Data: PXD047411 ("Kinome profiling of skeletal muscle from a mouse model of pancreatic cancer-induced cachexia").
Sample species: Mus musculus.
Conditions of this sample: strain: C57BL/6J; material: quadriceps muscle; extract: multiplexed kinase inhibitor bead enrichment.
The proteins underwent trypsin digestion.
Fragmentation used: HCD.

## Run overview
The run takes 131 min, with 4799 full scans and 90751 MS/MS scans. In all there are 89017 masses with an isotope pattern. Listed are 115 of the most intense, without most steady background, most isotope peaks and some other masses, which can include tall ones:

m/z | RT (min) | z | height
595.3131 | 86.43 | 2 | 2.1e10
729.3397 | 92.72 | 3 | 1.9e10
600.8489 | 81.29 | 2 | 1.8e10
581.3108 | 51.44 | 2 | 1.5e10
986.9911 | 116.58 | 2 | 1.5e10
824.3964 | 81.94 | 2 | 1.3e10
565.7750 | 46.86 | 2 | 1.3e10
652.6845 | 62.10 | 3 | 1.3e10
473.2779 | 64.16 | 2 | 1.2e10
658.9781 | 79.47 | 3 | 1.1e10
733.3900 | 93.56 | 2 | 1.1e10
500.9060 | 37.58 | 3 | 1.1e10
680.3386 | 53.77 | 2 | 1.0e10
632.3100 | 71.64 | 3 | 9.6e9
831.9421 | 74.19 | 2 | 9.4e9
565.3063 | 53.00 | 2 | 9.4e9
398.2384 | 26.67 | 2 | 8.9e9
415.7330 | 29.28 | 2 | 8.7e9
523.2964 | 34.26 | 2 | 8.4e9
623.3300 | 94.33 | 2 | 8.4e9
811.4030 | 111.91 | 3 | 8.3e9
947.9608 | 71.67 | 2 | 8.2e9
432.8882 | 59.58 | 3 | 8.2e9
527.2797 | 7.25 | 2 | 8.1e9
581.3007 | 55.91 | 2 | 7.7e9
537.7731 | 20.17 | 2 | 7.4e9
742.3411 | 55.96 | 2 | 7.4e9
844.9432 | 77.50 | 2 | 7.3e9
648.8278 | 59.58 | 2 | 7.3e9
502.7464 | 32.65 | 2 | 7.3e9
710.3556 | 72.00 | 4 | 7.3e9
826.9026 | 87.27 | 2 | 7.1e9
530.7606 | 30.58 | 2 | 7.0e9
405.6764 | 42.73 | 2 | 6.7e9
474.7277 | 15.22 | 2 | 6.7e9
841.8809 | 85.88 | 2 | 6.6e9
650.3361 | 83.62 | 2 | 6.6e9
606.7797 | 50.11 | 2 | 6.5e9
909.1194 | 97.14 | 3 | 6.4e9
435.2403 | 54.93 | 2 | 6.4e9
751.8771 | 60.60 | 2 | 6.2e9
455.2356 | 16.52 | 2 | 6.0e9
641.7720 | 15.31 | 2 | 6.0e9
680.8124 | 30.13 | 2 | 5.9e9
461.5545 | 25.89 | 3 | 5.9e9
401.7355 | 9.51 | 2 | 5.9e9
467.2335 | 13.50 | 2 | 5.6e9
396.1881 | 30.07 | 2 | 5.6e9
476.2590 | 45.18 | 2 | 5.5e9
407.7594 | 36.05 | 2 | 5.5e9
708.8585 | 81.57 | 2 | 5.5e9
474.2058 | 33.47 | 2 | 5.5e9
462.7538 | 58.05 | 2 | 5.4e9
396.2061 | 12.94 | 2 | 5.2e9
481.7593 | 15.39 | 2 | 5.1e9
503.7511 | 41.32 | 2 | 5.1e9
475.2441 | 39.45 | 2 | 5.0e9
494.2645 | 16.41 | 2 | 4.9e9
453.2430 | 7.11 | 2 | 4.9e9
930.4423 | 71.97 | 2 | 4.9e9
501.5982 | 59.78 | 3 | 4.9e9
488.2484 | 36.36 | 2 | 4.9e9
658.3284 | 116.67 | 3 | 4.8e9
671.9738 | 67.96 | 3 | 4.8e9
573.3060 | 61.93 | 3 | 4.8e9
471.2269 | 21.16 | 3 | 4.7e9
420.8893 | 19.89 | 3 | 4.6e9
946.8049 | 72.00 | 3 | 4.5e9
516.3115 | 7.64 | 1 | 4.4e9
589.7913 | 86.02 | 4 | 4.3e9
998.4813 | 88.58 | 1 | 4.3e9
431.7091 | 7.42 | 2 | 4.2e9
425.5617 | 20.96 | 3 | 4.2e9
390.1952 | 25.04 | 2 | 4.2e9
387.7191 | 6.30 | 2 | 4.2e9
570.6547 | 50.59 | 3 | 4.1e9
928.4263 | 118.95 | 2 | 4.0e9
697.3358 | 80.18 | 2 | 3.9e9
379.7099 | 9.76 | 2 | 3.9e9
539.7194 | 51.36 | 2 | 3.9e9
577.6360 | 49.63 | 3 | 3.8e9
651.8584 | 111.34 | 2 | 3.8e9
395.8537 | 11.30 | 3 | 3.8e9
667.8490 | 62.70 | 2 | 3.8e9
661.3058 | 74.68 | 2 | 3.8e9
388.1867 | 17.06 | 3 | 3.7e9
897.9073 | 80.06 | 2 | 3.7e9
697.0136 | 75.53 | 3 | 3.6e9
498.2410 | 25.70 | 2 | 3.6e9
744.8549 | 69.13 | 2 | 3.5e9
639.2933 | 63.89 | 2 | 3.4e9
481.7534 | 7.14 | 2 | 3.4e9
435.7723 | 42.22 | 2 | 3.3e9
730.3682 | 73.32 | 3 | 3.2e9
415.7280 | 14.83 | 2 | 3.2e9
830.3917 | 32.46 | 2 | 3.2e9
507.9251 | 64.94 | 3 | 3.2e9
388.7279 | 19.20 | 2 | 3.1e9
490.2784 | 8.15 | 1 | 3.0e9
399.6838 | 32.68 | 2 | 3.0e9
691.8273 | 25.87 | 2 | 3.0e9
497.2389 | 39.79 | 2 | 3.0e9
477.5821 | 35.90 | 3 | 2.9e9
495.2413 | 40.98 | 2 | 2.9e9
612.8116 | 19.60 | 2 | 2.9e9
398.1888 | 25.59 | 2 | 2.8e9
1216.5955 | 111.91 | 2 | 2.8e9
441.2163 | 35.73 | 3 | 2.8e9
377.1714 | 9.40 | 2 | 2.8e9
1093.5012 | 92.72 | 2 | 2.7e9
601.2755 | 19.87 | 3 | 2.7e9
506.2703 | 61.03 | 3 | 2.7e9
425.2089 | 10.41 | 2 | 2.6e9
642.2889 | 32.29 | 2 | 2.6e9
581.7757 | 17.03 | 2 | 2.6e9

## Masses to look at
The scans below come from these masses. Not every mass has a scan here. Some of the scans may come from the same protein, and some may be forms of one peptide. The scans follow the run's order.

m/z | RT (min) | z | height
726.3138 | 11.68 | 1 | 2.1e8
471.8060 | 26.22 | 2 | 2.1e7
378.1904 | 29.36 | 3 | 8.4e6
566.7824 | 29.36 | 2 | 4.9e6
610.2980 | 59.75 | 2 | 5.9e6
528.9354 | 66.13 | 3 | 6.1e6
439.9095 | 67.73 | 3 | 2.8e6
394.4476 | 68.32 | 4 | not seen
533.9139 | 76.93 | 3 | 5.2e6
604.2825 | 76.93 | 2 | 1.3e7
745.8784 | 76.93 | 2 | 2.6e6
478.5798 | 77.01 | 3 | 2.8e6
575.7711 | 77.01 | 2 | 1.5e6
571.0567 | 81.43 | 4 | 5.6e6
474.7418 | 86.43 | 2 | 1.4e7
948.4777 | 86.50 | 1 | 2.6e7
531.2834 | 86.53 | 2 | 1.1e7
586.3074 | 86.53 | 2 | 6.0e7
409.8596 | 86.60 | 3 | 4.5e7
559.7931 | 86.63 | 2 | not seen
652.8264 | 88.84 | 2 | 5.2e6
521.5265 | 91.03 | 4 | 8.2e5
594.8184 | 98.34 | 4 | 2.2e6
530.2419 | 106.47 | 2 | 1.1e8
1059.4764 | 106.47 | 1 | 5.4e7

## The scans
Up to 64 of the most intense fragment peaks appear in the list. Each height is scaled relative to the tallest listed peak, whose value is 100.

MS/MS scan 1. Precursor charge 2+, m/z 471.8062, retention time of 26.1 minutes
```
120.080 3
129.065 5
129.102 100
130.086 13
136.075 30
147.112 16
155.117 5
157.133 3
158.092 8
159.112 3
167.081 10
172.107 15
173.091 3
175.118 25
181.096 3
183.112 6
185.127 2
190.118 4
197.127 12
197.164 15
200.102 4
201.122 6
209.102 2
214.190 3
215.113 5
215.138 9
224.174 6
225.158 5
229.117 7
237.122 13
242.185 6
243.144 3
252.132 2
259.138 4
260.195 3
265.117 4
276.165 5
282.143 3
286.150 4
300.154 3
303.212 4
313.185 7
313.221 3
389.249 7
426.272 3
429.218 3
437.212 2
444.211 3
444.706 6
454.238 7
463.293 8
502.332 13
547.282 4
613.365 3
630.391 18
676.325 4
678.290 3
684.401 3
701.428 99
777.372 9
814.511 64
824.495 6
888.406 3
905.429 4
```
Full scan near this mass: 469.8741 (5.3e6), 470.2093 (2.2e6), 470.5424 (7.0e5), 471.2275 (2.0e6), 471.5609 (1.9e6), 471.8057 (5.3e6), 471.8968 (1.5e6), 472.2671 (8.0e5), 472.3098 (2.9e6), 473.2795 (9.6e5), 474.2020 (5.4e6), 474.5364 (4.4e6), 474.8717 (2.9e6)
Best hit: KLAQLITR
Assignment confidence: tentative, 50%
Lower-ranked matches: KLAQIITR (tentative, 50%)
Protein: Myosin-4 (Myh4, Q5SX39) (or a close relative)
Interpreted peaks under the best match:
| m/z | ion |
|---|---|
| 701.428 | y6 |
| 814.511 | y7 |
| 175.118 | y1 |
| 630.391 | y5 |
| 172.107 | int AQ-CO |
| 502.332 | y4 |
| 197.127 | int IT-H2O |
| 215.138 | int IT |
| 158.092 | y1-NH3 |
| 463.293 | prec-NH3(2+) |
| 313.185 | int LAQ |
| 389.249 | y3 |
| 224.174 | b2-H2O |
| 242.185 | b2 |
| 225.158 | b2-NH3 |
| 276.165 | y2 |
| 259.138 | y2-NH3 |
| 200.102 | int AQ |
| 613.365 | y5-NH3 |
| 157.133 | int LA-CO |
| 214.190 | a2 |
| 426.272 | int LAQL |
| 684.401 | y6-NH3 |
| 313.221 | b3 |
| 185.127 | int LA |

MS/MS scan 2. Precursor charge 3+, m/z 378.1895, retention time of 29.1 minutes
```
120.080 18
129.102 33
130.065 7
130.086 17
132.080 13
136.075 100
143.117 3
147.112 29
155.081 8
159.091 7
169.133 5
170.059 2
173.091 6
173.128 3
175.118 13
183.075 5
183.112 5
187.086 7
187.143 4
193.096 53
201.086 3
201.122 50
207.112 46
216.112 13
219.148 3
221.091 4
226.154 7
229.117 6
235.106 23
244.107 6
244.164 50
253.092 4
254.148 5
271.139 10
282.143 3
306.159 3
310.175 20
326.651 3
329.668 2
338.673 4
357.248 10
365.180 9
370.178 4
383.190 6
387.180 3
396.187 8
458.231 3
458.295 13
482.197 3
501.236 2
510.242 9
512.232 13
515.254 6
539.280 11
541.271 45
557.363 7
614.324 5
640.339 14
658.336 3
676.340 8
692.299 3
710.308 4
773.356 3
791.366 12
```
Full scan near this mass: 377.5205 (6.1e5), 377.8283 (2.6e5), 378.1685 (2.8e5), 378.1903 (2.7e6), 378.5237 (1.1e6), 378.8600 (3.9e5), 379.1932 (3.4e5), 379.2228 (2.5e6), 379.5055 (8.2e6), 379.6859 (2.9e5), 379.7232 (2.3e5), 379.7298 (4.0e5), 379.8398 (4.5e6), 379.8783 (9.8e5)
Best hit: IDIDHTQYK
Assignment confidence: firm, 99%
Protein: Myosin-4 (Myh4, Q5SX39) (or a close relative)
Interpreted peaks:
| m/z | ion |
|---|---|
| 136.075 | immonium Y |
| 201.122 | a2 |
| 129.102 | y1-H2O |
| 147.112 | y1 |
| 310.175 | y2 |
| 130.086 | y1-NH3 |
| 791.366 | y6 |
| 539.280 | y4 |
| 510.242 | y8(2+) |
| 396.187 | y6(2+) |
| 676.340 | y5 |
| 229.117 | b2 |
| 338.673 | y5(2+) |
| 387.180 | y6-H2O(2+) |
| 482.197 | int DHTQ |
| 773.356 | y6-H2O |
| 329.668 | y5-H2O(2+) |
| 501.236 | y8-H2O(2+) |

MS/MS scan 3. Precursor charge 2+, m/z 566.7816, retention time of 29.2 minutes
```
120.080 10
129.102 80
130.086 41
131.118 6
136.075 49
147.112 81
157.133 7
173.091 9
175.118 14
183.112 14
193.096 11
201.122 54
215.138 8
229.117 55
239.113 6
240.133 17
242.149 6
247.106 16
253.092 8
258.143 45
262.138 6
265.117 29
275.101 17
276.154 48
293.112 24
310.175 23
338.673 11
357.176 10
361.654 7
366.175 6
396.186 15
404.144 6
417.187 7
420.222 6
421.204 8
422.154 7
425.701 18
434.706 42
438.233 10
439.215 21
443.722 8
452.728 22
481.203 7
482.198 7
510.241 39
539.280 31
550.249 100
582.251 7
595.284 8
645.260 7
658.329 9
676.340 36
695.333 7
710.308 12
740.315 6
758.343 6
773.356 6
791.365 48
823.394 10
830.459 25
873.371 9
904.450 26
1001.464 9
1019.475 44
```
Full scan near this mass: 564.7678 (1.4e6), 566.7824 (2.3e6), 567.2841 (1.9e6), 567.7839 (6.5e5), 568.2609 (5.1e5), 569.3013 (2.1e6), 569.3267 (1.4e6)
Same neutral mass as scan 2, at another charge and at about the same time. Recurring here: scan 2's y1, y2, y4, y5, y5(2+), y6, y6(2+) and y8(2+).
Best hit: IDIDHTQYK
Assignment confidence: firm, 99%
Protein: Myosin-4 (Myh4, Q5SX39) (or a close relative)
Interpreted peaks:
| m/z | ion |
|---|---|
| 147.112 | y1 |
| 129.102 | y1-H2O |
| 229.117 | b2 |
| 201.122 | a2 |
| 136.075 | immonium Y |
| 791.365 | y6 |
| 1019.475 | y8 |
| 130.086 | y1-NH3 |
| 510.241 | y8(2+) |
| 676.340 | y5 |
| 539.280 | y4 |
| 904.450 | y7 |
| 310.175 | y2 |
| 452.728 | y7(2+) |
| 439.215 | b4-H2O |
| 396.186 | y6(2+) |
| 338.673 | y5(2+) |
| 438.233 | y3 |
| 823.394 | b7 |
| 658.329 | y5-H2O |
| 1001.464 | y8-H2O |
| 253.092 | int DH |
| 421.204 | y3-NH3 |
| 443.722 | y7-H2O(2+) |
| 482.198 | int DHTQ |
| 695.333 | b6 |
| 481.203 | int DIDH |
| 773.356 | y6-H2O |
| 420.222 | y3-H2O |
| 366.175 | int IDH |
| 239.113 | int HT |

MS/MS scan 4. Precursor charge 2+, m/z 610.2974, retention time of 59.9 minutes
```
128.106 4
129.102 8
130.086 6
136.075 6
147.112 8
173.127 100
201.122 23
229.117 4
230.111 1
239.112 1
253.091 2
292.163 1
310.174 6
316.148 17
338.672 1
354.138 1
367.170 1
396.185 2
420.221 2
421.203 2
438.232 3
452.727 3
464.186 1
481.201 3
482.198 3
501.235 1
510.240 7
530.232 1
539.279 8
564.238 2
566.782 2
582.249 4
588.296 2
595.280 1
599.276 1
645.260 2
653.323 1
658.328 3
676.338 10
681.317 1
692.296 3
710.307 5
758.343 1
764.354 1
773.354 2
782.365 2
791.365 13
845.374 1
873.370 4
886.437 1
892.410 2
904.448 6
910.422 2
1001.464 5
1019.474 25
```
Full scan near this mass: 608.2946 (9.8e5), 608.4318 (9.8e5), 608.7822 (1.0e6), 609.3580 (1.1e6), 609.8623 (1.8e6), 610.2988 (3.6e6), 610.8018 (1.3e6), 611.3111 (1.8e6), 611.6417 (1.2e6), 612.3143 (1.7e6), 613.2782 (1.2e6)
Against scan 3, this peptide measures about 87.03 Da heavier. The peaks in common include that scan's y5, y5(2+), y6, y6(2+), y7, y7(2+), y8 and y8(2+). Shifted by that mass: that scan's b2 to 316.148 (b3 here), b6 to 782.365 (b7 here), b7 to 910.422 (b8 here).
Best hit: SIDIDHTQYK
Assignment confidence: firm, 99%
Protein: Myosin-4 (Myh4, Q5SX39) (or a close relative)
Interpreted peaks:
| m/z | ion |
|---|---|
| 173.127 | a2 |
| 1019.474 | y8 |
| 201.122 | b2 |
| 316.148 | b3 |
| 791.365 | y6 |
| 676.338 | y5 |
| 539.279 | y4 |
| 147.112 | y1 |
| 129.102 | y1-H2O |
| 510.240 | y8(2+) |
| 904.448 | y7 |
| 310.174 | y2 |
| 130.086 | y1-NH3 |
| 136.075 | immonium Y |
| 1001.464 | y8-H2O |
| 229.117 | int ID |
| 438.232 | y3 |
| 658.328 | y5-H2O |
| 452.727 | y7(2+) |
| 482.198 | int DHTQ |
| 481.201 | int DIDH |
| 421.203 | y3-NH3 |
| 253.091 | int DH |
| 910.422 | b8 |
| 773.354 | y6-H2O |
| 420.221 | y3-H2O |
| 566.782 | y9(2+) |
| 396.185 | y6(2+) |
| 892.410 | b8-H2O |
| 782.365 | b7 |
| 230.111 | int TQ |
| 681.317 | b6 |
| 338.672 | y5(2+) |
| 239.112 | int HT |
| 354.138 | int DHT |
| 886.437 | y7-H2O |
| 530.232 | int HTQY |
| 292.163 | y2-H2O |
| 764.354 | b7-H2O |
| 367.170 | int HTQ |
| 653.323 | a6 |
| 501.235 | y8-H2O(2+) |

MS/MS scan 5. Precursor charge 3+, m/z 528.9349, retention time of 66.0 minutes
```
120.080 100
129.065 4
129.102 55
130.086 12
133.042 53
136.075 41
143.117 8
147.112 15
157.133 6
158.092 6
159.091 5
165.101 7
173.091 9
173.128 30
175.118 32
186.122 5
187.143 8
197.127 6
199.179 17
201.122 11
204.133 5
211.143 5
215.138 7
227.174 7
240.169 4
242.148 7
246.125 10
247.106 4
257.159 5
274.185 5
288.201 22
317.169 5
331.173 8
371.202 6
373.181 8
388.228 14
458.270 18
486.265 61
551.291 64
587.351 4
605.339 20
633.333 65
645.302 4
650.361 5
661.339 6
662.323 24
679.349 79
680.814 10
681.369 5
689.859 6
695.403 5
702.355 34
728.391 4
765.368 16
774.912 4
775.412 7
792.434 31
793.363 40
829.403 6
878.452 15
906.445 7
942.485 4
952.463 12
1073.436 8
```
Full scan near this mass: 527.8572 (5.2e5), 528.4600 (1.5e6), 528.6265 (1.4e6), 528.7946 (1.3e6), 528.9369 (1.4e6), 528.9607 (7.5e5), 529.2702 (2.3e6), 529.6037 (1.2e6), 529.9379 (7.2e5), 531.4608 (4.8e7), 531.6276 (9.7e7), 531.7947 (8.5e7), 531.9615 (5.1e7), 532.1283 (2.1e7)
Best hit: RESIFC[+57.0215]IQYNVR
Assignment confidence: firm, 99%
Protein: Myosin-4 (Myh4, Q5SX39) (or a close relative)
Interpreted peaks:
| m/z | ion |
|---|---|
| 120.080 | immonium F |
| 679.349 | y5 |
| 633.333 | b5 |
| 551.291 | y4 |
| 486.265 | b4 |
| 133.042 | immonium C(cam) |
| 136.075 | immonium Y |
| 793.363 | b6 |
| 175.118 | y1 |
| 792.434 | y6 |
| 173.128 | int SI-CO |
| 662.323 | y5-NH3 |
| 605.339 | a5 |
| 458.270 | a4 |
| 765.368 | a6 |
| 878.452 | a7 |
| 388.228 | y3 |
| 952.463 | y7 |
| 201.122 | int SI |
| 373.181 | b3 |
| 775.412 | y6-NH3 |
| 242.148 | int IQ |
| 906.445 | b7 |
| 371.202 | y3-NH3 |
| 158.092 | y1-NH3 |
| 274.185 | y2 |
| 257.159 | y2-NH3 |
| 317.169 | b5(2+) |

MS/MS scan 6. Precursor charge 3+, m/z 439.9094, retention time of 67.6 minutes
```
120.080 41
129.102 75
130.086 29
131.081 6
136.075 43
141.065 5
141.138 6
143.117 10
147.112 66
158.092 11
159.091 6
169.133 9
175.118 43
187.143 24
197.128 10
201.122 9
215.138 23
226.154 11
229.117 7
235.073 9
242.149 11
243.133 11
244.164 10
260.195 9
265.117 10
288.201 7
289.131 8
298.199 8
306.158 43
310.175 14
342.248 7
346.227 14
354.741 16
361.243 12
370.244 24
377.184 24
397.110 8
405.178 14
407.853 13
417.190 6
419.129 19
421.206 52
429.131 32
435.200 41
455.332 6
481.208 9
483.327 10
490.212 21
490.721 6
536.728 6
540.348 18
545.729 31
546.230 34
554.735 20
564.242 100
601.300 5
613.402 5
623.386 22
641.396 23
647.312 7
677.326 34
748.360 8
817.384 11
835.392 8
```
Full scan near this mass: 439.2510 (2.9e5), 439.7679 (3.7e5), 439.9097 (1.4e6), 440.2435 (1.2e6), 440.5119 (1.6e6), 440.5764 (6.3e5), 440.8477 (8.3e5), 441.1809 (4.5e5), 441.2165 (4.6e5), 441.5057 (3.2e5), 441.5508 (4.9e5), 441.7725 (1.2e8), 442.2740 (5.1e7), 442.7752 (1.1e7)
Best hit: KAGLLGTLEEMR
Assignment confidence: firm, 99%
Protein: Myosin-4 (Myh4, Q5SX39) (or a close relative)
Interpreted peaks:
| m/z | ion |
|---|---|
| 564.242 | y4 |
| 306.158 | y2 |
| 175.118 | y1 |
| 435.200 | y3 |
| 120.080 | b3-H2O(2+) |
| 677.326 | y5 |
| 546.230 | y4-H2O |
| 370.244 | b4 |
| 641.396 | b7 |
| 623.386 | b7-H2O |
| 540.348 | b6 |
| 817.384 | y7-H2O |
| 158.092 | y1-NH3 |
| 242.149 | int AGL |
| 483.327 | b5 |
| 835.392 | y7 |
| 289.131 | y2-NH3 |
| 342.248 | a4 |
| 455.332 | a5 |
| 417.190 | y3-H2O |
| 613.402 | a7 |

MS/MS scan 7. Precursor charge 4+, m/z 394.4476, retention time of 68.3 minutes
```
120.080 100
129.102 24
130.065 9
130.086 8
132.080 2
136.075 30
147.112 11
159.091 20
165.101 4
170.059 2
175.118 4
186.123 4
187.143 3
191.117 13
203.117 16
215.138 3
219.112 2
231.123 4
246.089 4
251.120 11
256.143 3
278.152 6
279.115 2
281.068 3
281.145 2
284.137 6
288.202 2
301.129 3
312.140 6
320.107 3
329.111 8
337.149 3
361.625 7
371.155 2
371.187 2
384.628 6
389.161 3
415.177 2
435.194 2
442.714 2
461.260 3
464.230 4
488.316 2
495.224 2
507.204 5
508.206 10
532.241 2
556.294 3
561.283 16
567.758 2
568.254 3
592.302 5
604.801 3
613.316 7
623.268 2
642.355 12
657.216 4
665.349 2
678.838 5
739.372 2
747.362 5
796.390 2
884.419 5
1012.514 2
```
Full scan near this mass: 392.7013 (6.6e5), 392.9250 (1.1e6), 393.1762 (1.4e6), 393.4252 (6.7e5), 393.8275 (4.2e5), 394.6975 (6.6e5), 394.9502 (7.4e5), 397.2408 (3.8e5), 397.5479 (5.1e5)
Best hit: AFMNVKHWPWMK
Assignment confidence: firm, 99%
Protein: Myosin-4 (Myh4, Q5SX39) (or a close relative)
Interpreted peaks:
| m/z | ion |
|---|---|
| 120.080 | immonium F |
| 129.102 | y1-H2O |
| 159.091 | immonium W |
| 561.283 | y4 |
| 191.117 | a2 |
| 147.112 | y1 |
| 251.120 | int FM-CO |
| 130.086 | y1-NH3 |
| 613.316 | y9(2+) |
| 278.152 | y2 |
| 284.137 | int WP |
| 678.838 | y10(2+) |
| 747.362 | y5 |
| 884.419 | y6 |
| 246.089 | int MN |
| 464.230 | y3 |
| 556.294 | y8(2+) |
| 604.801 | y9-NH3(2+) |
| 256.143 | int WP-CO |
| 415.177 | int PWM |
| 371.187 | b9(3+) |
| 1012.514 | y7 |
| 442.714 | y6(2+) |
| 281.145 | y4(2+) |
| 219.112 | b2 |
| 279.115 | int FM |

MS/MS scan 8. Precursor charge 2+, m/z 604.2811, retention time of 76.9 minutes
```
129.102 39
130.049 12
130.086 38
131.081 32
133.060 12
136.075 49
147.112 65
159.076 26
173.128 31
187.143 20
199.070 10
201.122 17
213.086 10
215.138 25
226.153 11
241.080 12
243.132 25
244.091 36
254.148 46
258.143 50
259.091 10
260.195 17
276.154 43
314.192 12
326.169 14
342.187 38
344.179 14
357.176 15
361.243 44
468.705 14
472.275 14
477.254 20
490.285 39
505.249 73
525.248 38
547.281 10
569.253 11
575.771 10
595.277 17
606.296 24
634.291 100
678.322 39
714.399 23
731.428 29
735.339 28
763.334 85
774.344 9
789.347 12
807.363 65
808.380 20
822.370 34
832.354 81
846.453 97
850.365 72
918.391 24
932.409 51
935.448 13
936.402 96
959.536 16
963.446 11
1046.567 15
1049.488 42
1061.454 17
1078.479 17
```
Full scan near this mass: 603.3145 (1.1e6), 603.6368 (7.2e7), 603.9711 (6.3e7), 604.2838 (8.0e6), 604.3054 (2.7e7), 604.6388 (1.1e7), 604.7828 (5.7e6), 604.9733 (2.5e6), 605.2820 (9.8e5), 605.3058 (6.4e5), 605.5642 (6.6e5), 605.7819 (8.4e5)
Best hit: GTLEEMRDEK
Assignment confidence: firm, 99%
Protein: Myosin-4 (Myh4, Q5SX39)
Interpreted peaks:
| m/z | ion |
|---|---|
| 936.402 | y7 |
| 807.363 | y6 |
| 147.112 | y1 |
| 932.409 | b8 |
| 258.143 | y2-H2O |
| 254.148 | b3-H2O |
| 276.154 | y2 |
| 1049.488 | y8 |
| 129.102 | y1-H2O |
| 678.322 | y5 |
| 525.248 | y8(2+) |
| 130.086 | y1-NH3 |
| 131.081 | a2 |
| 159.076 | b2 |
| 918.391 | y7-H2O |
| 595.277 | prec-H2O(2+) |
| 1061.454 | b9 |
| 468.705 | y7(2+) |
| 326.169 | int TLE-H2O |
| 344.179 | int TLE |
| 789.347 | y6-H2O |
| 575.771 | y9(2+) |
| 547.281 | y4 |

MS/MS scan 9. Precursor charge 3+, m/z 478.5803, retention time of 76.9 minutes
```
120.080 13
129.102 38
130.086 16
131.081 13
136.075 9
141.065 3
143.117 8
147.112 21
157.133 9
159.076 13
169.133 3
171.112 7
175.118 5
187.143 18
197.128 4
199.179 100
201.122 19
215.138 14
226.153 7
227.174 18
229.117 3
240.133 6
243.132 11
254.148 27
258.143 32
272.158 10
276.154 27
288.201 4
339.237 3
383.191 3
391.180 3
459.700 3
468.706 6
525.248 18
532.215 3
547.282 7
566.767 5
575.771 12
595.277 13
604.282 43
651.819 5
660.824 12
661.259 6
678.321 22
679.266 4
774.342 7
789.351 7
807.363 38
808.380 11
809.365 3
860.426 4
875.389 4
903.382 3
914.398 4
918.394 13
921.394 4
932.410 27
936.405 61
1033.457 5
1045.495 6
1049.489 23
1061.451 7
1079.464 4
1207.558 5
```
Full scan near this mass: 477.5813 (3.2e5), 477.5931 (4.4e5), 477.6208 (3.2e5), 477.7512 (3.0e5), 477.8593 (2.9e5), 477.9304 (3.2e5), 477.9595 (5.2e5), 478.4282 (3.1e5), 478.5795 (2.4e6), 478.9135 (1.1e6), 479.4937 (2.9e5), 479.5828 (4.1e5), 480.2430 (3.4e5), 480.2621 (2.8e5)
Against scan 8, this peptide measures about 226.17 Da heavier. Shared peaks include that scan's y4, y5, y6, y7, y7(2+), y8, y8(2+) and y9(2+).
Best hit: LLGTLEEMRDEK
Assignment confidence: firm, 99%
Protein: Myosin-4 (Myh4, Q5SX39)
Interpreted peaks:
| m/z | ion |
|---|---|
| 199.179 | a2 |
| 936.405 | y7 |
| 604.282 | y10(2+) |
| 807.363 | y6 |
| 129.102 | y1-H2O |
| 258.143 | y2-H2O |
| 254.148 | int LGT-H2O |
| 276.154 | y2 |
| 1049.489 | y8 |
| 678.321 | y5 |
| 147.112 | y1 |
| 525.248 | y8(2+) |
| 187.143 | int TL-CO |
| 227.174 | b2 |
| 130.086 | y1-NH3 |
| 215.138 | int TL |
| 918.394 | y7-H2O |
| 159.076 | int GT |
| 595.277 | y10-H2O(2+) |
| 131.081 | int GT-CO |
| 660.824 | y11(2+) |
| 575.771 | y9(2+) |
| 243.132 | int LE |
| 272.158 | int LGT |
| 143.117 | int LG-CO |
| 171.112 | int LG |
| 789.351 | y6-H2O |
| 547.282 | y4 |
| 468.706 | y7(2+) |
| 1207.558 | y10 |
| 651.819 | y11-H2O(2+) |
| 566.767 | y9-H2O(2+) |
| 197.128 | int TL-H2O |
| 459.700 | y7-H2O(2+) |
| 391.180 | y3 |
| 141.065 | int GT-H2O |
| 532.215 | int EMRD |

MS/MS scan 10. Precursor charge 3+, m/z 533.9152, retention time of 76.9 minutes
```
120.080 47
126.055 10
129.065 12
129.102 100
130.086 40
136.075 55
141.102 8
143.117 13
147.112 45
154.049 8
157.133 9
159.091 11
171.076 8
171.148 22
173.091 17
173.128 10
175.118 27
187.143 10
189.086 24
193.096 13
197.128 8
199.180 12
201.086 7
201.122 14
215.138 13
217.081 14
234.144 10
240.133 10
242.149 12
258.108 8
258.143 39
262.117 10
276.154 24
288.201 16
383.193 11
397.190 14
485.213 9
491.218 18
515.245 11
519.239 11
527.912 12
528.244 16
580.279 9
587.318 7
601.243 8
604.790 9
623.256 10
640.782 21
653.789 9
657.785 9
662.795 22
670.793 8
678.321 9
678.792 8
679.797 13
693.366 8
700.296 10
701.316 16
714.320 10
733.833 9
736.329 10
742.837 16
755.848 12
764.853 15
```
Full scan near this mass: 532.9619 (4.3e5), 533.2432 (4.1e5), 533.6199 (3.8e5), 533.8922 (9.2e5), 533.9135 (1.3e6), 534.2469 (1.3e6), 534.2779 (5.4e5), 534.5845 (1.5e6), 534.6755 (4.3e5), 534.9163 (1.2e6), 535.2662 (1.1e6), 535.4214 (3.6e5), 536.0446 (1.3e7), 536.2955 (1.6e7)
Against scan 9, the neutral mass is about 166.00 Da heavier. Recurring here: that scan's y1, y2 and y5.
Best hit: AGLLGTLEEMRDEK plus a calcium ion in place of two protons (+37.947 Da), site not determined
Assignment confidence: good, 90%
Protein: Myosin-4 (Myh4, Q5SX39)
Interpreted peaks:
| m/z | ion |
|---|---|
| 129.102 | y1-H2O |
| 147.112 | y1 |
| 130.086 | y1-NH3 |
| 258.143 | y2-H2O |
| 276.154 | y2 |
| 662.795 | b12(2+) |
| 528.244 | prec-NH3(3+) |
| 764.853 | y13(2+) |
| 679.797 | y11(2+) |
| 527.912 | prec-H2O(3+) |
| 242.149 | b3 |
| 755.848 | y13-H2O(2+) |
| 129.065 | b2 |
| 623.256 | y10(2+) |
| 653.789 | b12-H2O(2+) |
| 678.321 | y5 |
| 670.793 | y11-H2O(2+) |

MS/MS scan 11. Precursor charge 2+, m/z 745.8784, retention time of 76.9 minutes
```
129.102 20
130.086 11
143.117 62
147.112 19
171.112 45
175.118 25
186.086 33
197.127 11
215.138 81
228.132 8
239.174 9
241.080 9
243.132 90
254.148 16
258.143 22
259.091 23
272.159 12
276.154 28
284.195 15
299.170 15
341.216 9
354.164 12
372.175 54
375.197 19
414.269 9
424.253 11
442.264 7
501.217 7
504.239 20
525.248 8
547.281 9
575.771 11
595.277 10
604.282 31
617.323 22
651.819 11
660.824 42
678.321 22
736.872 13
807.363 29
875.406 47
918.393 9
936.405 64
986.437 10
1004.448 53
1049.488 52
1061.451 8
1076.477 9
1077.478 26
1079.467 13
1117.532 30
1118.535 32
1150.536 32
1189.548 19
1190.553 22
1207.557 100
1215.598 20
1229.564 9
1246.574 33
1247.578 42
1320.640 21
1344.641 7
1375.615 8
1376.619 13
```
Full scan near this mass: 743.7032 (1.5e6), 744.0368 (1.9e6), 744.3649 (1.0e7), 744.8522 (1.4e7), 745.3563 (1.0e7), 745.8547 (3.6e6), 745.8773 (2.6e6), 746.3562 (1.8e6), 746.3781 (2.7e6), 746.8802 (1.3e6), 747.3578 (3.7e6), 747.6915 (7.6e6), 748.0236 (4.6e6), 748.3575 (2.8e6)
Against scan 9, the neutral mass is about 57.02 Da heavier. The peaks in common include scan 9's y6, y7, y8, y8(2+), y9(2+), y10, y10(2+) and y11(2+). Shifted by that mass: that scan's b2 to 284.195 (b3 here).
Best hit: GLLGTLEEMRDEK
Assignment confidence: firm, 99%
Protein: Myosin-4 (Myh4, Q5SX39)
Interpreted peaks:
| m/z | ion |
|---|---|
| 1207.557 | y10 |
| 243.132 | int LE |
| 215.138 | int TL |
| 936.405 | y7 |
| 143.117 | a2 |
| 372.175 | int LEE |
| 1049.488 | y8 |
| 171.112 | b2 |
| 660.824 | y11(2+) |
| 1150.536 | y9 |
| 604.282 | y10(2+) |
| 807.363 | y6 |
| 276.154 | y2 |
| 259.091 | int EE |
| 678.321 | y5 |
| 258.143 | y2-H2O |
| 1190.553 | y10-H2O M+1 |
| 1320.640 | y11 |
| 129.102 | y1-H2O |
| 1215.598 | b11 |
| 1189.548 | y10-H2O |
| 147.112 | y1 |
| 254.148 | int LGT-H2O |
| 284.195 | b3 |
| 736.872 | prec-H2O(2+) |
| 354.164 | int LEE-H2O |
| 272.159 | int LGT |
| 651.819 | y11-H2O(2+) |
| 197.127 | int TL-H2O |
| 424.253 | b5-H2O |
| 130.086 | y1-NH3 |
| 575.771 | y9(2+) |
| 595.277 | y10-H2O(2+) |
| 918.393 | y7-H2O |
| 241.080 | int EE-H2O |
| 341.216 | b4 |
| 547.281 | y4 |
| 414.269 | a5 |
| 525.248 | y8(2+) |
| 442.264 | b5 |
| 1344.641 | b12 |

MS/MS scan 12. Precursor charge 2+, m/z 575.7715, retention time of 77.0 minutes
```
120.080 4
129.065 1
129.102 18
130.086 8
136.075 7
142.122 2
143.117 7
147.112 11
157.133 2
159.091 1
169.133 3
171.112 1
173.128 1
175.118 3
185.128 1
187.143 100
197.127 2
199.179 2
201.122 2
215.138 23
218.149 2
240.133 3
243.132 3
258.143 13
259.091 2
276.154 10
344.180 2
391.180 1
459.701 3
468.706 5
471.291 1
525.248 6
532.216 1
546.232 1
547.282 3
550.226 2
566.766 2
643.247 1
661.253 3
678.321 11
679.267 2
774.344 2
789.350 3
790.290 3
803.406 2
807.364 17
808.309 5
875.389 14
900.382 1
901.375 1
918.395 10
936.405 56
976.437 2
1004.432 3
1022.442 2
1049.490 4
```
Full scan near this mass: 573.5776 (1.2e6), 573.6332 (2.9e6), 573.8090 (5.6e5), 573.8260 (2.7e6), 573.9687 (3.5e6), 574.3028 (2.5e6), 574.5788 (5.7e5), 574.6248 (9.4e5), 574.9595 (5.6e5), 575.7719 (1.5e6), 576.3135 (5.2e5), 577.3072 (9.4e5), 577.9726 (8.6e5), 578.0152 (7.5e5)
Relative to scan 8, this peptide measures about 57.02 Da lighter. Recurring here: that scan's y2, y4, y5, y6, y7, y7(2+), y8 and y8(2+). Moved by the same mass: scan 8's b8 to 875.389 (b7 here), b9 to 1004.432 (b8 here).
Best hit: TLEEMRDEK
Assignment confidence: firm, 99%
Protein: Myosin-4 (Myh4, Q5SX39)
Interpreted peaks:
| m/z | ion |
|---|---|
| 187.143 | a2 |
| 936.405 | y7 |
| 215.138 | b2 |
| 129.102 | y1-H2O |
| 807.364 | y6 |
| 875.389 | b7 |
| 258.143 | y2-H2O |
| 678.321 | y5 |
| 147.112 | y1 |
| 918.395 | y7-H2O |
| 276.154 | y2 |
| 130.086 | y1-NH3 |
| 525.248 | y8(2+) |
| 468.706 | y7(2+) |
| 1049.490 | y8 |
| 789.350 | y6-H2O |
| 1004.432 | b8 |
| 243.132 | int LE |
| 459.701 | y7-H2O(2+) |
| 547.282 | y4 |
| 976.437 | a8 |
| 344.180 | b3 |
| 197.127 | b2-H2O |
| 566.766 | prec-H2O(2+) |
| 259.091 | int EE |
| 532.216 | int EMRD |
| 546.232 | int EEMR |
| 391.180 | y3 |

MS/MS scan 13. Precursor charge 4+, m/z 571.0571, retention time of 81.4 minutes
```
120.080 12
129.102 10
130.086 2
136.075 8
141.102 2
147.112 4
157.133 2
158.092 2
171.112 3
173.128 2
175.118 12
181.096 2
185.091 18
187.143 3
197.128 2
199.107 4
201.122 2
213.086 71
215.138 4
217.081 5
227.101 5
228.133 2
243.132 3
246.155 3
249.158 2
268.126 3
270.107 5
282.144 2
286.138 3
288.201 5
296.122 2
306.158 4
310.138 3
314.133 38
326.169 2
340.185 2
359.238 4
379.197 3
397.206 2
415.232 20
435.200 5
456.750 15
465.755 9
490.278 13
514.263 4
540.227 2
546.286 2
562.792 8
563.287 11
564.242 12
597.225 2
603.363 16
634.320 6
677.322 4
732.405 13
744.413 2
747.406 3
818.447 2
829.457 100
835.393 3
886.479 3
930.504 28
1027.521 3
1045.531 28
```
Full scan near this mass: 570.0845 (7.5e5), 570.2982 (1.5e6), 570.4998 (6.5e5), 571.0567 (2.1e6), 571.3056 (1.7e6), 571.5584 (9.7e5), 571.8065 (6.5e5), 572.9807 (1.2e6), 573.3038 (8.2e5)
Compared with scan 6, the neutral mass is about 963.49 Da heavier. Shared peaks include that scan's y1, y2, y3, y4, y5 and y7.
Best hit: FGHTKVFFKAGLLGTLEEMR
Assignment confidence: good, 90%
Protein: Myosin-4 (Myh4, Q5SX39) (or a close relative)
Interpreted peaks:
| m/z | ion |
|---|---|
| 1045.531 | b19-NH3(2+) |
| 175.118 | y1 |
| 120.080 | immonium F |
| 564.242 | y4 |
| 435.200 | y3 |
| 677.322 | y5 |
| 306.158 | y2 |
| 835.393 | y7 |
| 158.092 | y1-NH3 |

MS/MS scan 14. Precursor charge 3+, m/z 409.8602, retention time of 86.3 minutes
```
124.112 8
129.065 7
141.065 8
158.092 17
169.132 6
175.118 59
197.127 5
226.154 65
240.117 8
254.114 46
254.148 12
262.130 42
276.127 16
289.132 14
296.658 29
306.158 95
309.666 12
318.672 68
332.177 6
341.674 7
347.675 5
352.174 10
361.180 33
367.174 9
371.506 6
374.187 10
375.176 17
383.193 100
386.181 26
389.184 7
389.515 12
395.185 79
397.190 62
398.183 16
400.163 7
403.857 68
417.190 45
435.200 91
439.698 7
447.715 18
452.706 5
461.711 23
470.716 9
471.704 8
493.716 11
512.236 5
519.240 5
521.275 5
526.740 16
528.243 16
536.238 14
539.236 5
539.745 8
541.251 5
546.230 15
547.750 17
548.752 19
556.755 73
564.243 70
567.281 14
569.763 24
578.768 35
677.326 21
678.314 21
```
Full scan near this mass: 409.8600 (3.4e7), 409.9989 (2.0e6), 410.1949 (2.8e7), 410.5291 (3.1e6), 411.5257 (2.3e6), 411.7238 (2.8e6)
Best hit: not identified

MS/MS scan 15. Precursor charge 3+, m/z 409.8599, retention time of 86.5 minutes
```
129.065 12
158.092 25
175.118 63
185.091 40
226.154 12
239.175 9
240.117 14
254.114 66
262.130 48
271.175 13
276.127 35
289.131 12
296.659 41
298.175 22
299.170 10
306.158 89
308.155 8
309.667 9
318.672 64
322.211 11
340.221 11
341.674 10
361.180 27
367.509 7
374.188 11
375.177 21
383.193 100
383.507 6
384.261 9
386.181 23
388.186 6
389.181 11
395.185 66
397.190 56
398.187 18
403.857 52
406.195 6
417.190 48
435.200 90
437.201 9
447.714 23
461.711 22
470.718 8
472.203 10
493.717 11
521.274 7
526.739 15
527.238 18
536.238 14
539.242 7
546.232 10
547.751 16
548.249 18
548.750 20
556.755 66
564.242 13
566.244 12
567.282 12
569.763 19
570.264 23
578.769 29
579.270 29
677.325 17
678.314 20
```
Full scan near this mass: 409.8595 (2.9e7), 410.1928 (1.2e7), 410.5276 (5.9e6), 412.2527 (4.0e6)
Best hit: none found

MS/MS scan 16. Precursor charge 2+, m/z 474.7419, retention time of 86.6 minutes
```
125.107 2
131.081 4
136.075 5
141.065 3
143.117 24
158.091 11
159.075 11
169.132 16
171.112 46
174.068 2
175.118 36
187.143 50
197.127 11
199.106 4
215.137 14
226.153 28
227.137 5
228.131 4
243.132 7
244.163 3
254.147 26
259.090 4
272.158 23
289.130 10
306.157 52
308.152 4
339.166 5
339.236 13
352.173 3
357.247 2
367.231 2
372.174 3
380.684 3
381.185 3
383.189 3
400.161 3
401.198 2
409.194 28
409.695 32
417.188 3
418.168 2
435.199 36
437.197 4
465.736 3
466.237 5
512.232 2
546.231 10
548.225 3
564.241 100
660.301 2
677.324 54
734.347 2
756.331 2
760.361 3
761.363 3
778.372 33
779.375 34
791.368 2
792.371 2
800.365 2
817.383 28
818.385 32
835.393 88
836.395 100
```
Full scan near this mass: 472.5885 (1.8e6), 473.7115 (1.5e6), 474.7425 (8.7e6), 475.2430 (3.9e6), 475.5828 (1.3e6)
Relative to scan 6, this peptide measures about 369.24 Da lighter. The peaks in common include that scan's y1, y2, y3, y4, y5 and y7. Shifted by that mass: that scan's b6 to 171.112 (b2 here), b7 to 272.158 (b3 here).
Best hit: LGTLEEMR
Assignment confidence: firm, 99%
Protein: Myosin-4 (Myh4, Q5SX39) (or a close relative)
Interpreted peaks:
| m/z | ion |
|---|---|
| 564.241 | y4 |
| 835.393 | y7 |
| 677.324 | y5 |
| 306.157 | y2 |
| 187.143 | int TL-CO |
| 171.112 | b2 |
| 435.199 | y3 |
| 175.118 | y1 |
| 778.372 | y6 |
| 817.383 | y7-H2O |
| 409.194 | y7-H2O(2+) |
| 254.147 | b3-H2O |
| 143.117 | a2 |
| 272.158 | b3 |
| 215.137 | int TL |
| 158.091 | y1-NH3 |
| 159.075 | int GT |
| 197.127 | int TL-H2O |
| 289.130 | y2-NH3 |
| 546.231 | y4-H2O |
| 243.132 | int LE |
| 339.166 | y5(2+) |
| 259.090 | int EE |
| 131.081 | int GT-CO |
| 141.065 | int GT-H2O |
| 372.174 | int LEE |
| 417.188 | y3-H2O |
| 244.163 | a3 |
| 465.736 | prec-H2O(2+) |
| 760.361 | y6-H2O |
| 380.684 | y6-H2O(2+) |
| 418.168 | y3-NH3 |
| 660.301 | y5-NH3 |
| 367.231 | b4-H2O |
| 401.198 | int GTLE |

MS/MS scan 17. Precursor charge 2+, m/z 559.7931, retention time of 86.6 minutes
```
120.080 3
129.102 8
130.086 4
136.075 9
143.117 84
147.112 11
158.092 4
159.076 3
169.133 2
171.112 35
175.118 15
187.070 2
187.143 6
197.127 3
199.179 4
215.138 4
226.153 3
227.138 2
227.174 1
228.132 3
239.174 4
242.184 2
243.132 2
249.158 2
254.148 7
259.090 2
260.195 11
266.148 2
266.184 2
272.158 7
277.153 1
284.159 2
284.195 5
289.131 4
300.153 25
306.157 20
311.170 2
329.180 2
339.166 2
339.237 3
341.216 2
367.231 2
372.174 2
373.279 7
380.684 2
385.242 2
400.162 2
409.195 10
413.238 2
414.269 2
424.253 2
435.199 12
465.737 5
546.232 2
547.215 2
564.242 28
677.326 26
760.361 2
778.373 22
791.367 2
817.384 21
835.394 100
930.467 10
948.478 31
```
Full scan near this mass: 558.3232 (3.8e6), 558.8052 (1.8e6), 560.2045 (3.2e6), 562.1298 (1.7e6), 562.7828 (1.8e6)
Compared with scan 16, this peptide measures about 170.10 Da heavier. Shared peaks include scan 16's y1, y2, y3, y4, y5, y5(2+), y6 and y7. Shifted by that mass: that scan's b2 to 341.216 (b4 here).
Best hit: GLLGTLEEMR
Assignment confidence: firm, 99%
Protein: Myosin-4 (Myh4, Q5SX39) (or a close relative)
Interpreted peaks:
| m/z | ion |
|---|---|
| 835.394 | y7 |
| 143.117 | a2 |
| 171.112 | b2 |
| 948.478 | y8 |
| 564.242 | y4 |
| 677.326 | y5 |
| 778.373 | y6 |
| 817.384 | y7-H2O |
| 306.157 | y2 |
| 175.118 | y1 |
| 435.199 | y3 |
| 930.467 | y8-H2O |
| 409.195 | y7-H2O(2+) |
| 272.158 | int LGT |
| 254.148 | int LGT-H2O |
| 187.143 | int TL-CO |
| 465.737 | y8-H2O(2+) |
| 284.195 | b3 |
| 199.179 | int LL-CO |
| 158.092 | y1-NH3 |
| 289.131 | y2-NH3 |
| 215.138 | int TL |
| 159.076 | int GT |
| 197.127 | int TL-H2O |
| 243.132 | int LE |
| 385.242 | int LLGT |
| 546.232 | y4-H2O |
| 424.253 | b5-H2O |
| 380.684 | y6-H2O(2+) |
| 341.216 | b4 |
| 760.361 | y6-H2O |
| 339.166 | y5(2+) |
| 266.184 | b3-H2O |
| 259.090 | int EE |
| 547.215 | y4-NH3 |
| 372.174 | int LEE |
| 227.174 | int LL |

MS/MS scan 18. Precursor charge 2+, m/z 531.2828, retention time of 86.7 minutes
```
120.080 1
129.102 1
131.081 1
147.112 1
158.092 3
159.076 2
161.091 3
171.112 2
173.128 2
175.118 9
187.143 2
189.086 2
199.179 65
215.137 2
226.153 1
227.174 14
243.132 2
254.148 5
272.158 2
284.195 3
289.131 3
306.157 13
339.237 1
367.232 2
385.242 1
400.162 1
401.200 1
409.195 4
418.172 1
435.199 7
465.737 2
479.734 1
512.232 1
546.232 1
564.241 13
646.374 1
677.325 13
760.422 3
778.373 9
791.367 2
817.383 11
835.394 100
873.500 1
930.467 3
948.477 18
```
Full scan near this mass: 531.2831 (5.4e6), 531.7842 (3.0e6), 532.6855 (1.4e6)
Relative to scan 17, this peptide measures about 57.02 Da lighter. Shared peaks include that scan's y1, y2, y3, y4, y5, y6, y7 and y8. Shifted by that mass: that scan's b3 to 227.174 (b2 here), b4 to 284.195 (b3 here).
Best hit: LLGTLEEMR
Assignment confidence: firm, 99%
Protein: Myosin-4 (Myh4, Q5SX39) (or a close relative)
Interpreted peaks:
| m/z | ion |
|---|---|
| 835.394 | y7 |
| 199.179 | a2 |
| 948.477 | y8 |
| 227.174 | b2 |
| 677.325 | y5 |
| 564.241 | y4 |
| 306.157 | y2 |
| 817.383 | y7-H2O |
| 175.118 | y1 |
| 778.373 | y6 |
| 435.199 | y3 |
| 254.148 | int LGT-H2O |
| 409.195 | y7-H2O(2+) |
| 930.467 | y8-H2O |
| 284.195 | b3 |
| 289.131 | y2-NH3 |
| 158.092 | y1-NH3 |
| 272.158 | int LGT |
| 159.076 | int GT |
| 187.143 | int TL-CO |
| 465.737 | y8-H2O(2+) |
| 243.132 | int LE |
| 367.232 | b4-H2O |
| 215.137 | int TL |
| 171.112 | int LG |
| 131.081 | int GT-CO |
| 401.200 | int GTLE |
| 546.232 | y4-H2O |
| 418.172 | y3-NH3 |
| 385.242 | b4 |

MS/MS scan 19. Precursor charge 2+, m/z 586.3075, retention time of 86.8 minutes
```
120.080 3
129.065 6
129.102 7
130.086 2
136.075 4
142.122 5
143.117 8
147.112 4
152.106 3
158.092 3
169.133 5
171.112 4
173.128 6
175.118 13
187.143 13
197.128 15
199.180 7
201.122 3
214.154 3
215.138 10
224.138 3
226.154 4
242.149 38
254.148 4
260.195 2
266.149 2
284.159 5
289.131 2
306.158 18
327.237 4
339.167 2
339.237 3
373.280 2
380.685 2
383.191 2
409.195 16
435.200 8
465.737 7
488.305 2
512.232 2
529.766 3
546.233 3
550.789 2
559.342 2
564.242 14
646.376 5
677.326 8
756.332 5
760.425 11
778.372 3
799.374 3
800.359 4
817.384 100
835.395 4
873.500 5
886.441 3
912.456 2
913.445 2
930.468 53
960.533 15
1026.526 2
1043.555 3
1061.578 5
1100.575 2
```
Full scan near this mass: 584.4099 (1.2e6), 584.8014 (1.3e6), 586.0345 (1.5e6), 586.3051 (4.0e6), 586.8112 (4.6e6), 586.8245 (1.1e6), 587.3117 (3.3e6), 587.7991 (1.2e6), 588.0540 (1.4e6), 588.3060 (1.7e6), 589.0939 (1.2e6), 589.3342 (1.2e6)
Best hit: not identified

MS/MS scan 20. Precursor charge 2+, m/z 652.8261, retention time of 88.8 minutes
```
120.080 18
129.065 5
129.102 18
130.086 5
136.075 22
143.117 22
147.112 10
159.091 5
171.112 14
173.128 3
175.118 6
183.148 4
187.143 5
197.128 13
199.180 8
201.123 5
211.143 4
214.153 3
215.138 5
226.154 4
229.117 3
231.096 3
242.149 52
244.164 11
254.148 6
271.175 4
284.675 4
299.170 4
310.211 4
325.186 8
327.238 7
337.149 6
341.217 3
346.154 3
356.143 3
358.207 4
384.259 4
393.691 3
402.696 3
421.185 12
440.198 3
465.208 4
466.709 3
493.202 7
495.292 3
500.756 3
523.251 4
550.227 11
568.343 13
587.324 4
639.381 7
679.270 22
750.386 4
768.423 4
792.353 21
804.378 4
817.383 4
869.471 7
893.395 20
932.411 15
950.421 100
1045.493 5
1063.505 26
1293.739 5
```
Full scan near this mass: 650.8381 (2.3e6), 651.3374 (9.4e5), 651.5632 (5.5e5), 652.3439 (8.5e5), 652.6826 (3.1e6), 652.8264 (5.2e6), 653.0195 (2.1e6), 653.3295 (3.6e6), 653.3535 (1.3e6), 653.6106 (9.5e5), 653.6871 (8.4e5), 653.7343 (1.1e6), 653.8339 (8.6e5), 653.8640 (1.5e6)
Best hit: AGLLGTLEEMRD
Assignment confidence: firm, 99%
Protein: Myosin-4 (Myh4, Q5SX39) (or a close relative)
Interpreted peaks:
| m/z | ion |
|---|---|
| 950.421 | y8 |
| 242.149 | b3 |
| 1063.505 | y9 |
| 143.117 | int GL-CO |
| 679.270 | y5 |
| 792.353 | y6 |
| 893.395 | y7 |
| 932.411 | y8-H2O |
| 171.112 | int GL |
| 197.128 | int TL-H2O |
| 421.185 | y3 |
| 550.227 | y4 |
| 1045.493 | y9-H2O |
| 215.138 | int TL |
| 187.143 | int TL-CO |
| 129.065 | b2 |
| 523.251 | y9-H2O(2+) |
| 466.709 | y8-H2O(2+) |
| 341.217 | int GLLG |
| 495.292 | b6-H2O |
| 214.153 | a3 |

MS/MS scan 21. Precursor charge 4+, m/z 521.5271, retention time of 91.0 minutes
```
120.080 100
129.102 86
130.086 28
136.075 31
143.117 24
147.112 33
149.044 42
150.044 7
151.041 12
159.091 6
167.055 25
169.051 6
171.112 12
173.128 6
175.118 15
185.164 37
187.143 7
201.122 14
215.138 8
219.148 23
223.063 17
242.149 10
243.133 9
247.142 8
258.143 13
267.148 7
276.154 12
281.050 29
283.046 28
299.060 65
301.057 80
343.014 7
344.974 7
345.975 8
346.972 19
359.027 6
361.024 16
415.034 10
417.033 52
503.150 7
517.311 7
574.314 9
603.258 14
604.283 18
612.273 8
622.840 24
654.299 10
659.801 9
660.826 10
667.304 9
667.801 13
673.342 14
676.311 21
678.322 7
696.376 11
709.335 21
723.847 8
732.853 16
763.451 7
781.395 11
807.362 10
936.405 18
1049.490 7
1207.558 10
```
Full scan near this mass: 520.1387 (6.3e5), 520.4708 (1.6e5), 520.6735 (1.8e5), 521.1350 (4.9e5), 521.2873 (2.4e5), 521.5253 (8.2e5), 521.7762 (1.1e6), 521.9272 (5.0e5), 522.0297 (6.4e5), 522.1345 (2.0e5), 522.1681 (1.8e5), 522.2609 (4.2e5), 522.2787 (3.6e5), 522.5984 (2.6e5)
Compared with scan 11, this peptide measures about 592.34 Da heavier. The peaks in common include scan 11's y2, y5, y6, y7, y8, y10, y10(2+) and y11(2+). Shifted by that mass: scan 11's b2 to 763.451 (b7 here).
Best hit: VFFKAGLLGTLEEMRDEK
Assignment confidence: firm, 99%
Protein: Myosin-4 (Myh4, Q5SX39)
Interpreted peaks:
| m/z | ion |
|---|---|
| 120.080 | immonium F |
| 129.102 | y1-H2O |
| 147.112 | y1 |
| 130.086 | y1-NH3 |
| 219.148 | a2 |
| 936.405 | y7 |
| 604.283 | y10(2+) |
| 258.143 | y2-H2O |
| 276.154 | y2 |
| 781.395 | y14(2+) |
| 807.362 | y6 |
| 1207.558 | y10 |
| 242.149 | int AGL |
| 660.826 | y11(2+) |
| 247.142 | b2 |
| 763.451 | b7 |
| 678.322 | y5 |
| 1049.490 | y8 |

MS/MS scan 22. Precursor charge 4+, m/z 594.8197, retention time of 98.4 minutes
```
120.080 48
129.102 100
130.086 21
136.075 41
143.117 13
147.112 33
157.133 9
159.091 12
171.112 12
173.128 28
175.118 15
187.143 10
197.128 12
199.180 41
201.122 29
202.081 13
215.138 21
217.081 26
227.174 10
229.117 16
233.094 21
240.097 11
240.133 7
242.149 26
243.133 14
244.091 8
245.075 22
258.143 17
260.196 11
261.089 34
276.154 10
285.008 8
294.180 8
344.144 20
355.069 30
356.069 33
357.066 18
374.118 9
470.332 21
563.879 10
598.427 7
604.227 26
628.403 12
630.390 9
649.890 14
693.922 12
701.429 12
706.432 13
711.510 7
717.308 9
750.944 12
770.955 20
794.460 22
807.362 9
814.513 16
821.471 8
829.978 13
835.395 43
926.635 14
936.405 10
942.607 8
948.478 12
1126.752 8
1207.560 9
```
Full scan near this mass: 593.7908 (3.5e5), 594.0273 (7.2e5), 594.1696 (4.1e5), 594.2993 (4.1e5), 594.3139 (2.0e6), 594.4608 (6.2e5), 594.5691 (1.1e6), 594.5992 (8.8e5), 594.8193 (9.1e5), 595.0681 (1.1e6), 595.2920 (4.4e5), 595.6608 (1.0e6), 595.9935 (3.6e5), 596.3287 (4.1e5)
Best hit: AGLLGTLEEM[+15.9949]RDEKLAQLITR selected as M+3
Assignment confidence: good, 85%
Protein: Myosin-4 (Myh4, Q5SX39)
Interpreted peaks:
| m/z | ion |
|---|---|
| 242.149 | b3 |
| 814.513 | y7 |
| 175.118 | y1 |
| 701.429 | y6 |
| 630.390 | y5 |
| 942.607 | y8 |

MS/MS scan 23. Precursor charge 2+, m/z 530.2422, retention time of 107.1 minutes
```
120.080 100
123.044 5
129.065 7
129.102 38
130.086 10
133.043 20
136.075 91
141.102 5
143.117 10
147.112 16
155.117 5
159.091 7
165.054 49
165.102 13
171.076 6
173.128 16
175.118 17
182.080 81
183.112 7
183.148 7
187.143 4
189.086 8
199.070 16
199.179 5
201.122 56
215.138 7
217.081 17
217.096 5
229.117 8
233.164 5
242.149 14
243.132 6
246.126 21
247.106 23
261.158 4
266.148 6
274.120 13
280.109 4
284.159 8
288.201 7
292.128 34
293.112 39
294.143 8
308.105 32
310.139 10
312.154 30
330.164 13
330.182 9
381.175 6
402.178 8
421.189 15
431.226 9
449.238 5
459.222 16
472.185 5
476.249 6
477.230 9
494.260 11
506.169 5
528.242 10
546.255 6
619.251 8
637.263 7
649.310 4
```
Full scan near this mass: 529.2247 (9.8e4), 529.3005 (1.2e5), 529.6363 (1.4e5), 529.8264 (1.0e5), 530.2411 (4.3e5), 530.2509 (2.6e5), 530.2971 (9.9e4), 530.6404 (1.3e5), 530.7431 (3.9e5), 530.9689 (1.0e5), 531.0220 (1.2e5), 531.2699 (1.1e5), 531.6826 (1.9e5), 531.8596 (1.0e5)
Best hit: ESIFC[+57.0215]IQY
Assignment confidence: firm, 99%
Protein: Myosin-4 (Myh4, Q5SX39) (or a close relative)
Interpreted peaks:
| m/z | ion |
|---|---|
| 120.080 | immonium F |
| 136.075 | immonium Y |
| 182.080 | y1 |
| 201.122 | int SI |
| 293.112 | y2-NH3 |
| 292.128 | y2-H2O |
| 308.105 | int FC[+57.0215] |
| 312.154 | b3-H2O |
| 246.126 | int C[+57.0215]I-CO |
| 133.043 | immonium C(cam) |
| 217.081 | b2 |
| 199.070 | b2-H2O |
| 459.222 | b4-H2O |
| 173.128 | int SI-CO |
| 421.189 | int IFC[+57.0215] |
| 242.149 | int IQ |
| 274.120 | int C[+57.0215]I |
| 330.164 | b3 |
| 310.139 | y2 |
| 477.230 | b4 |
| 189.086 | a2 |
| 402.178 | int C[+57.0215]IQ |
| 619.251 | b5-H2O |
| 183.112 | int SI-H2O |
| 637.263 | b5 |
| 449.238 | a4 |
| 233.164 | int IF-CO |
| 280.109 | int FC[+57.0215]-CO |
| 261.158 | int IF |

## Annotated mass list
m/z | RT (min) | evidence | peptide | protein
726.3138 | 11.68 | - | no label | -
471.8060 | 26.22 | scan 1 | KLAQLITR (I or L uncertain) | Myh4 (or a close relative)
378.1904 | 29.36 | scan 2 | IDIDHTQYK | Myh4 (or a close relative)
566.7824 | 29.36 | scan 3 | IDIDHTQYK | Myh4 (or a close relative)
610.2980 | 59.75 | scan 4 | SIDIDHTQYK | Myh4 (or a close relative)
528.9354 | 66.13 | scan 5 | RESIFC[+57.0215]IQYNVR | Myh4 (or a close relative)
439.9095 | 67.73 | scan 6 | KAGLLGTLEEMR | Myh4 (or a close relative)
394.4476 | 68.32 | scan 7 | AFMNVKHWPWMK | Myh4 (or a close relative)
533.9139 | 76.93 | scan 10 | AGLLGTLEEMRDEK with a calcium ion in place of two protons (+37.947 Da) (unlocalised) | Myh4
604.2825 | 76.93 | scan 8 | GTLEEMRDEK | Myh4
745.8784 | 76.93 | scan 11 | GLLGTLEEMRDEK | Myh4
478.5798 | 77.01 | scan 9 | LLGTLEEMRDEK | Myh4
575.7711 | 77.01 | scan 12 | TLEEMRDEK | Myh4
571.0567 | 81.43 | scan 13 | FGHTKVFFKAGLLGTLEEMR | Myh4 (or a close relative)
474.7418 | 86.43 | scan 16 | LGTLEEMR | Myh4 (or a close relative)
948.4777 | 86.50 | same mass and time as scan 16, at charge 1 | LGTLEEMR | Myh4 (or a close relative)
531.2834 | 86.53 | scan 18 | LLGTLEEMR | Myh4 (or a close relative)
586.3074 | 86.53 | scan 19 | no label | -
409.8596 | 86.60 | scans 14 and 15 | no label | -
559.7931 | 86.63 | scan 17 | GLLGTLEEMR | Myh4 (or a close relative)
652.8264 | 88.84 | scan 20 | AGLLGTLEEMRD | Myh4 (or a close relative)
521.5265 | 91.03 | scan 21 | VFFKAGLLGTLEEMRDEK | Myh4
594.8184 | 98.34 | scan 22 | AGLLGTLEEM[+15.9949]RDEKLAQLITR selected as M+3 | Myh4
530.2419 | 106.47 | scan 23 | ESIFC[+57.0215]IQY | Myh4 (or a close relative)
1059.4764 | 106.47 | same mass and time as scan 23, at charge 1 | ESIFC[+57.0215]IQY | Myh4 (or a close relative)

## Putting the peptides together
- Scans 1, 2, 3, 4, 5, 6, 7, 8, 9, 10, 11, 12, 13, 16, 17, 18, 20, 21, 22 and 23: 19 peptides of Myosin-4 (Myh4, Q5SX39). These scans cover residues 752-791 and 812-835 of its 1939 residues. 12 of the peptides could also come from a close relative.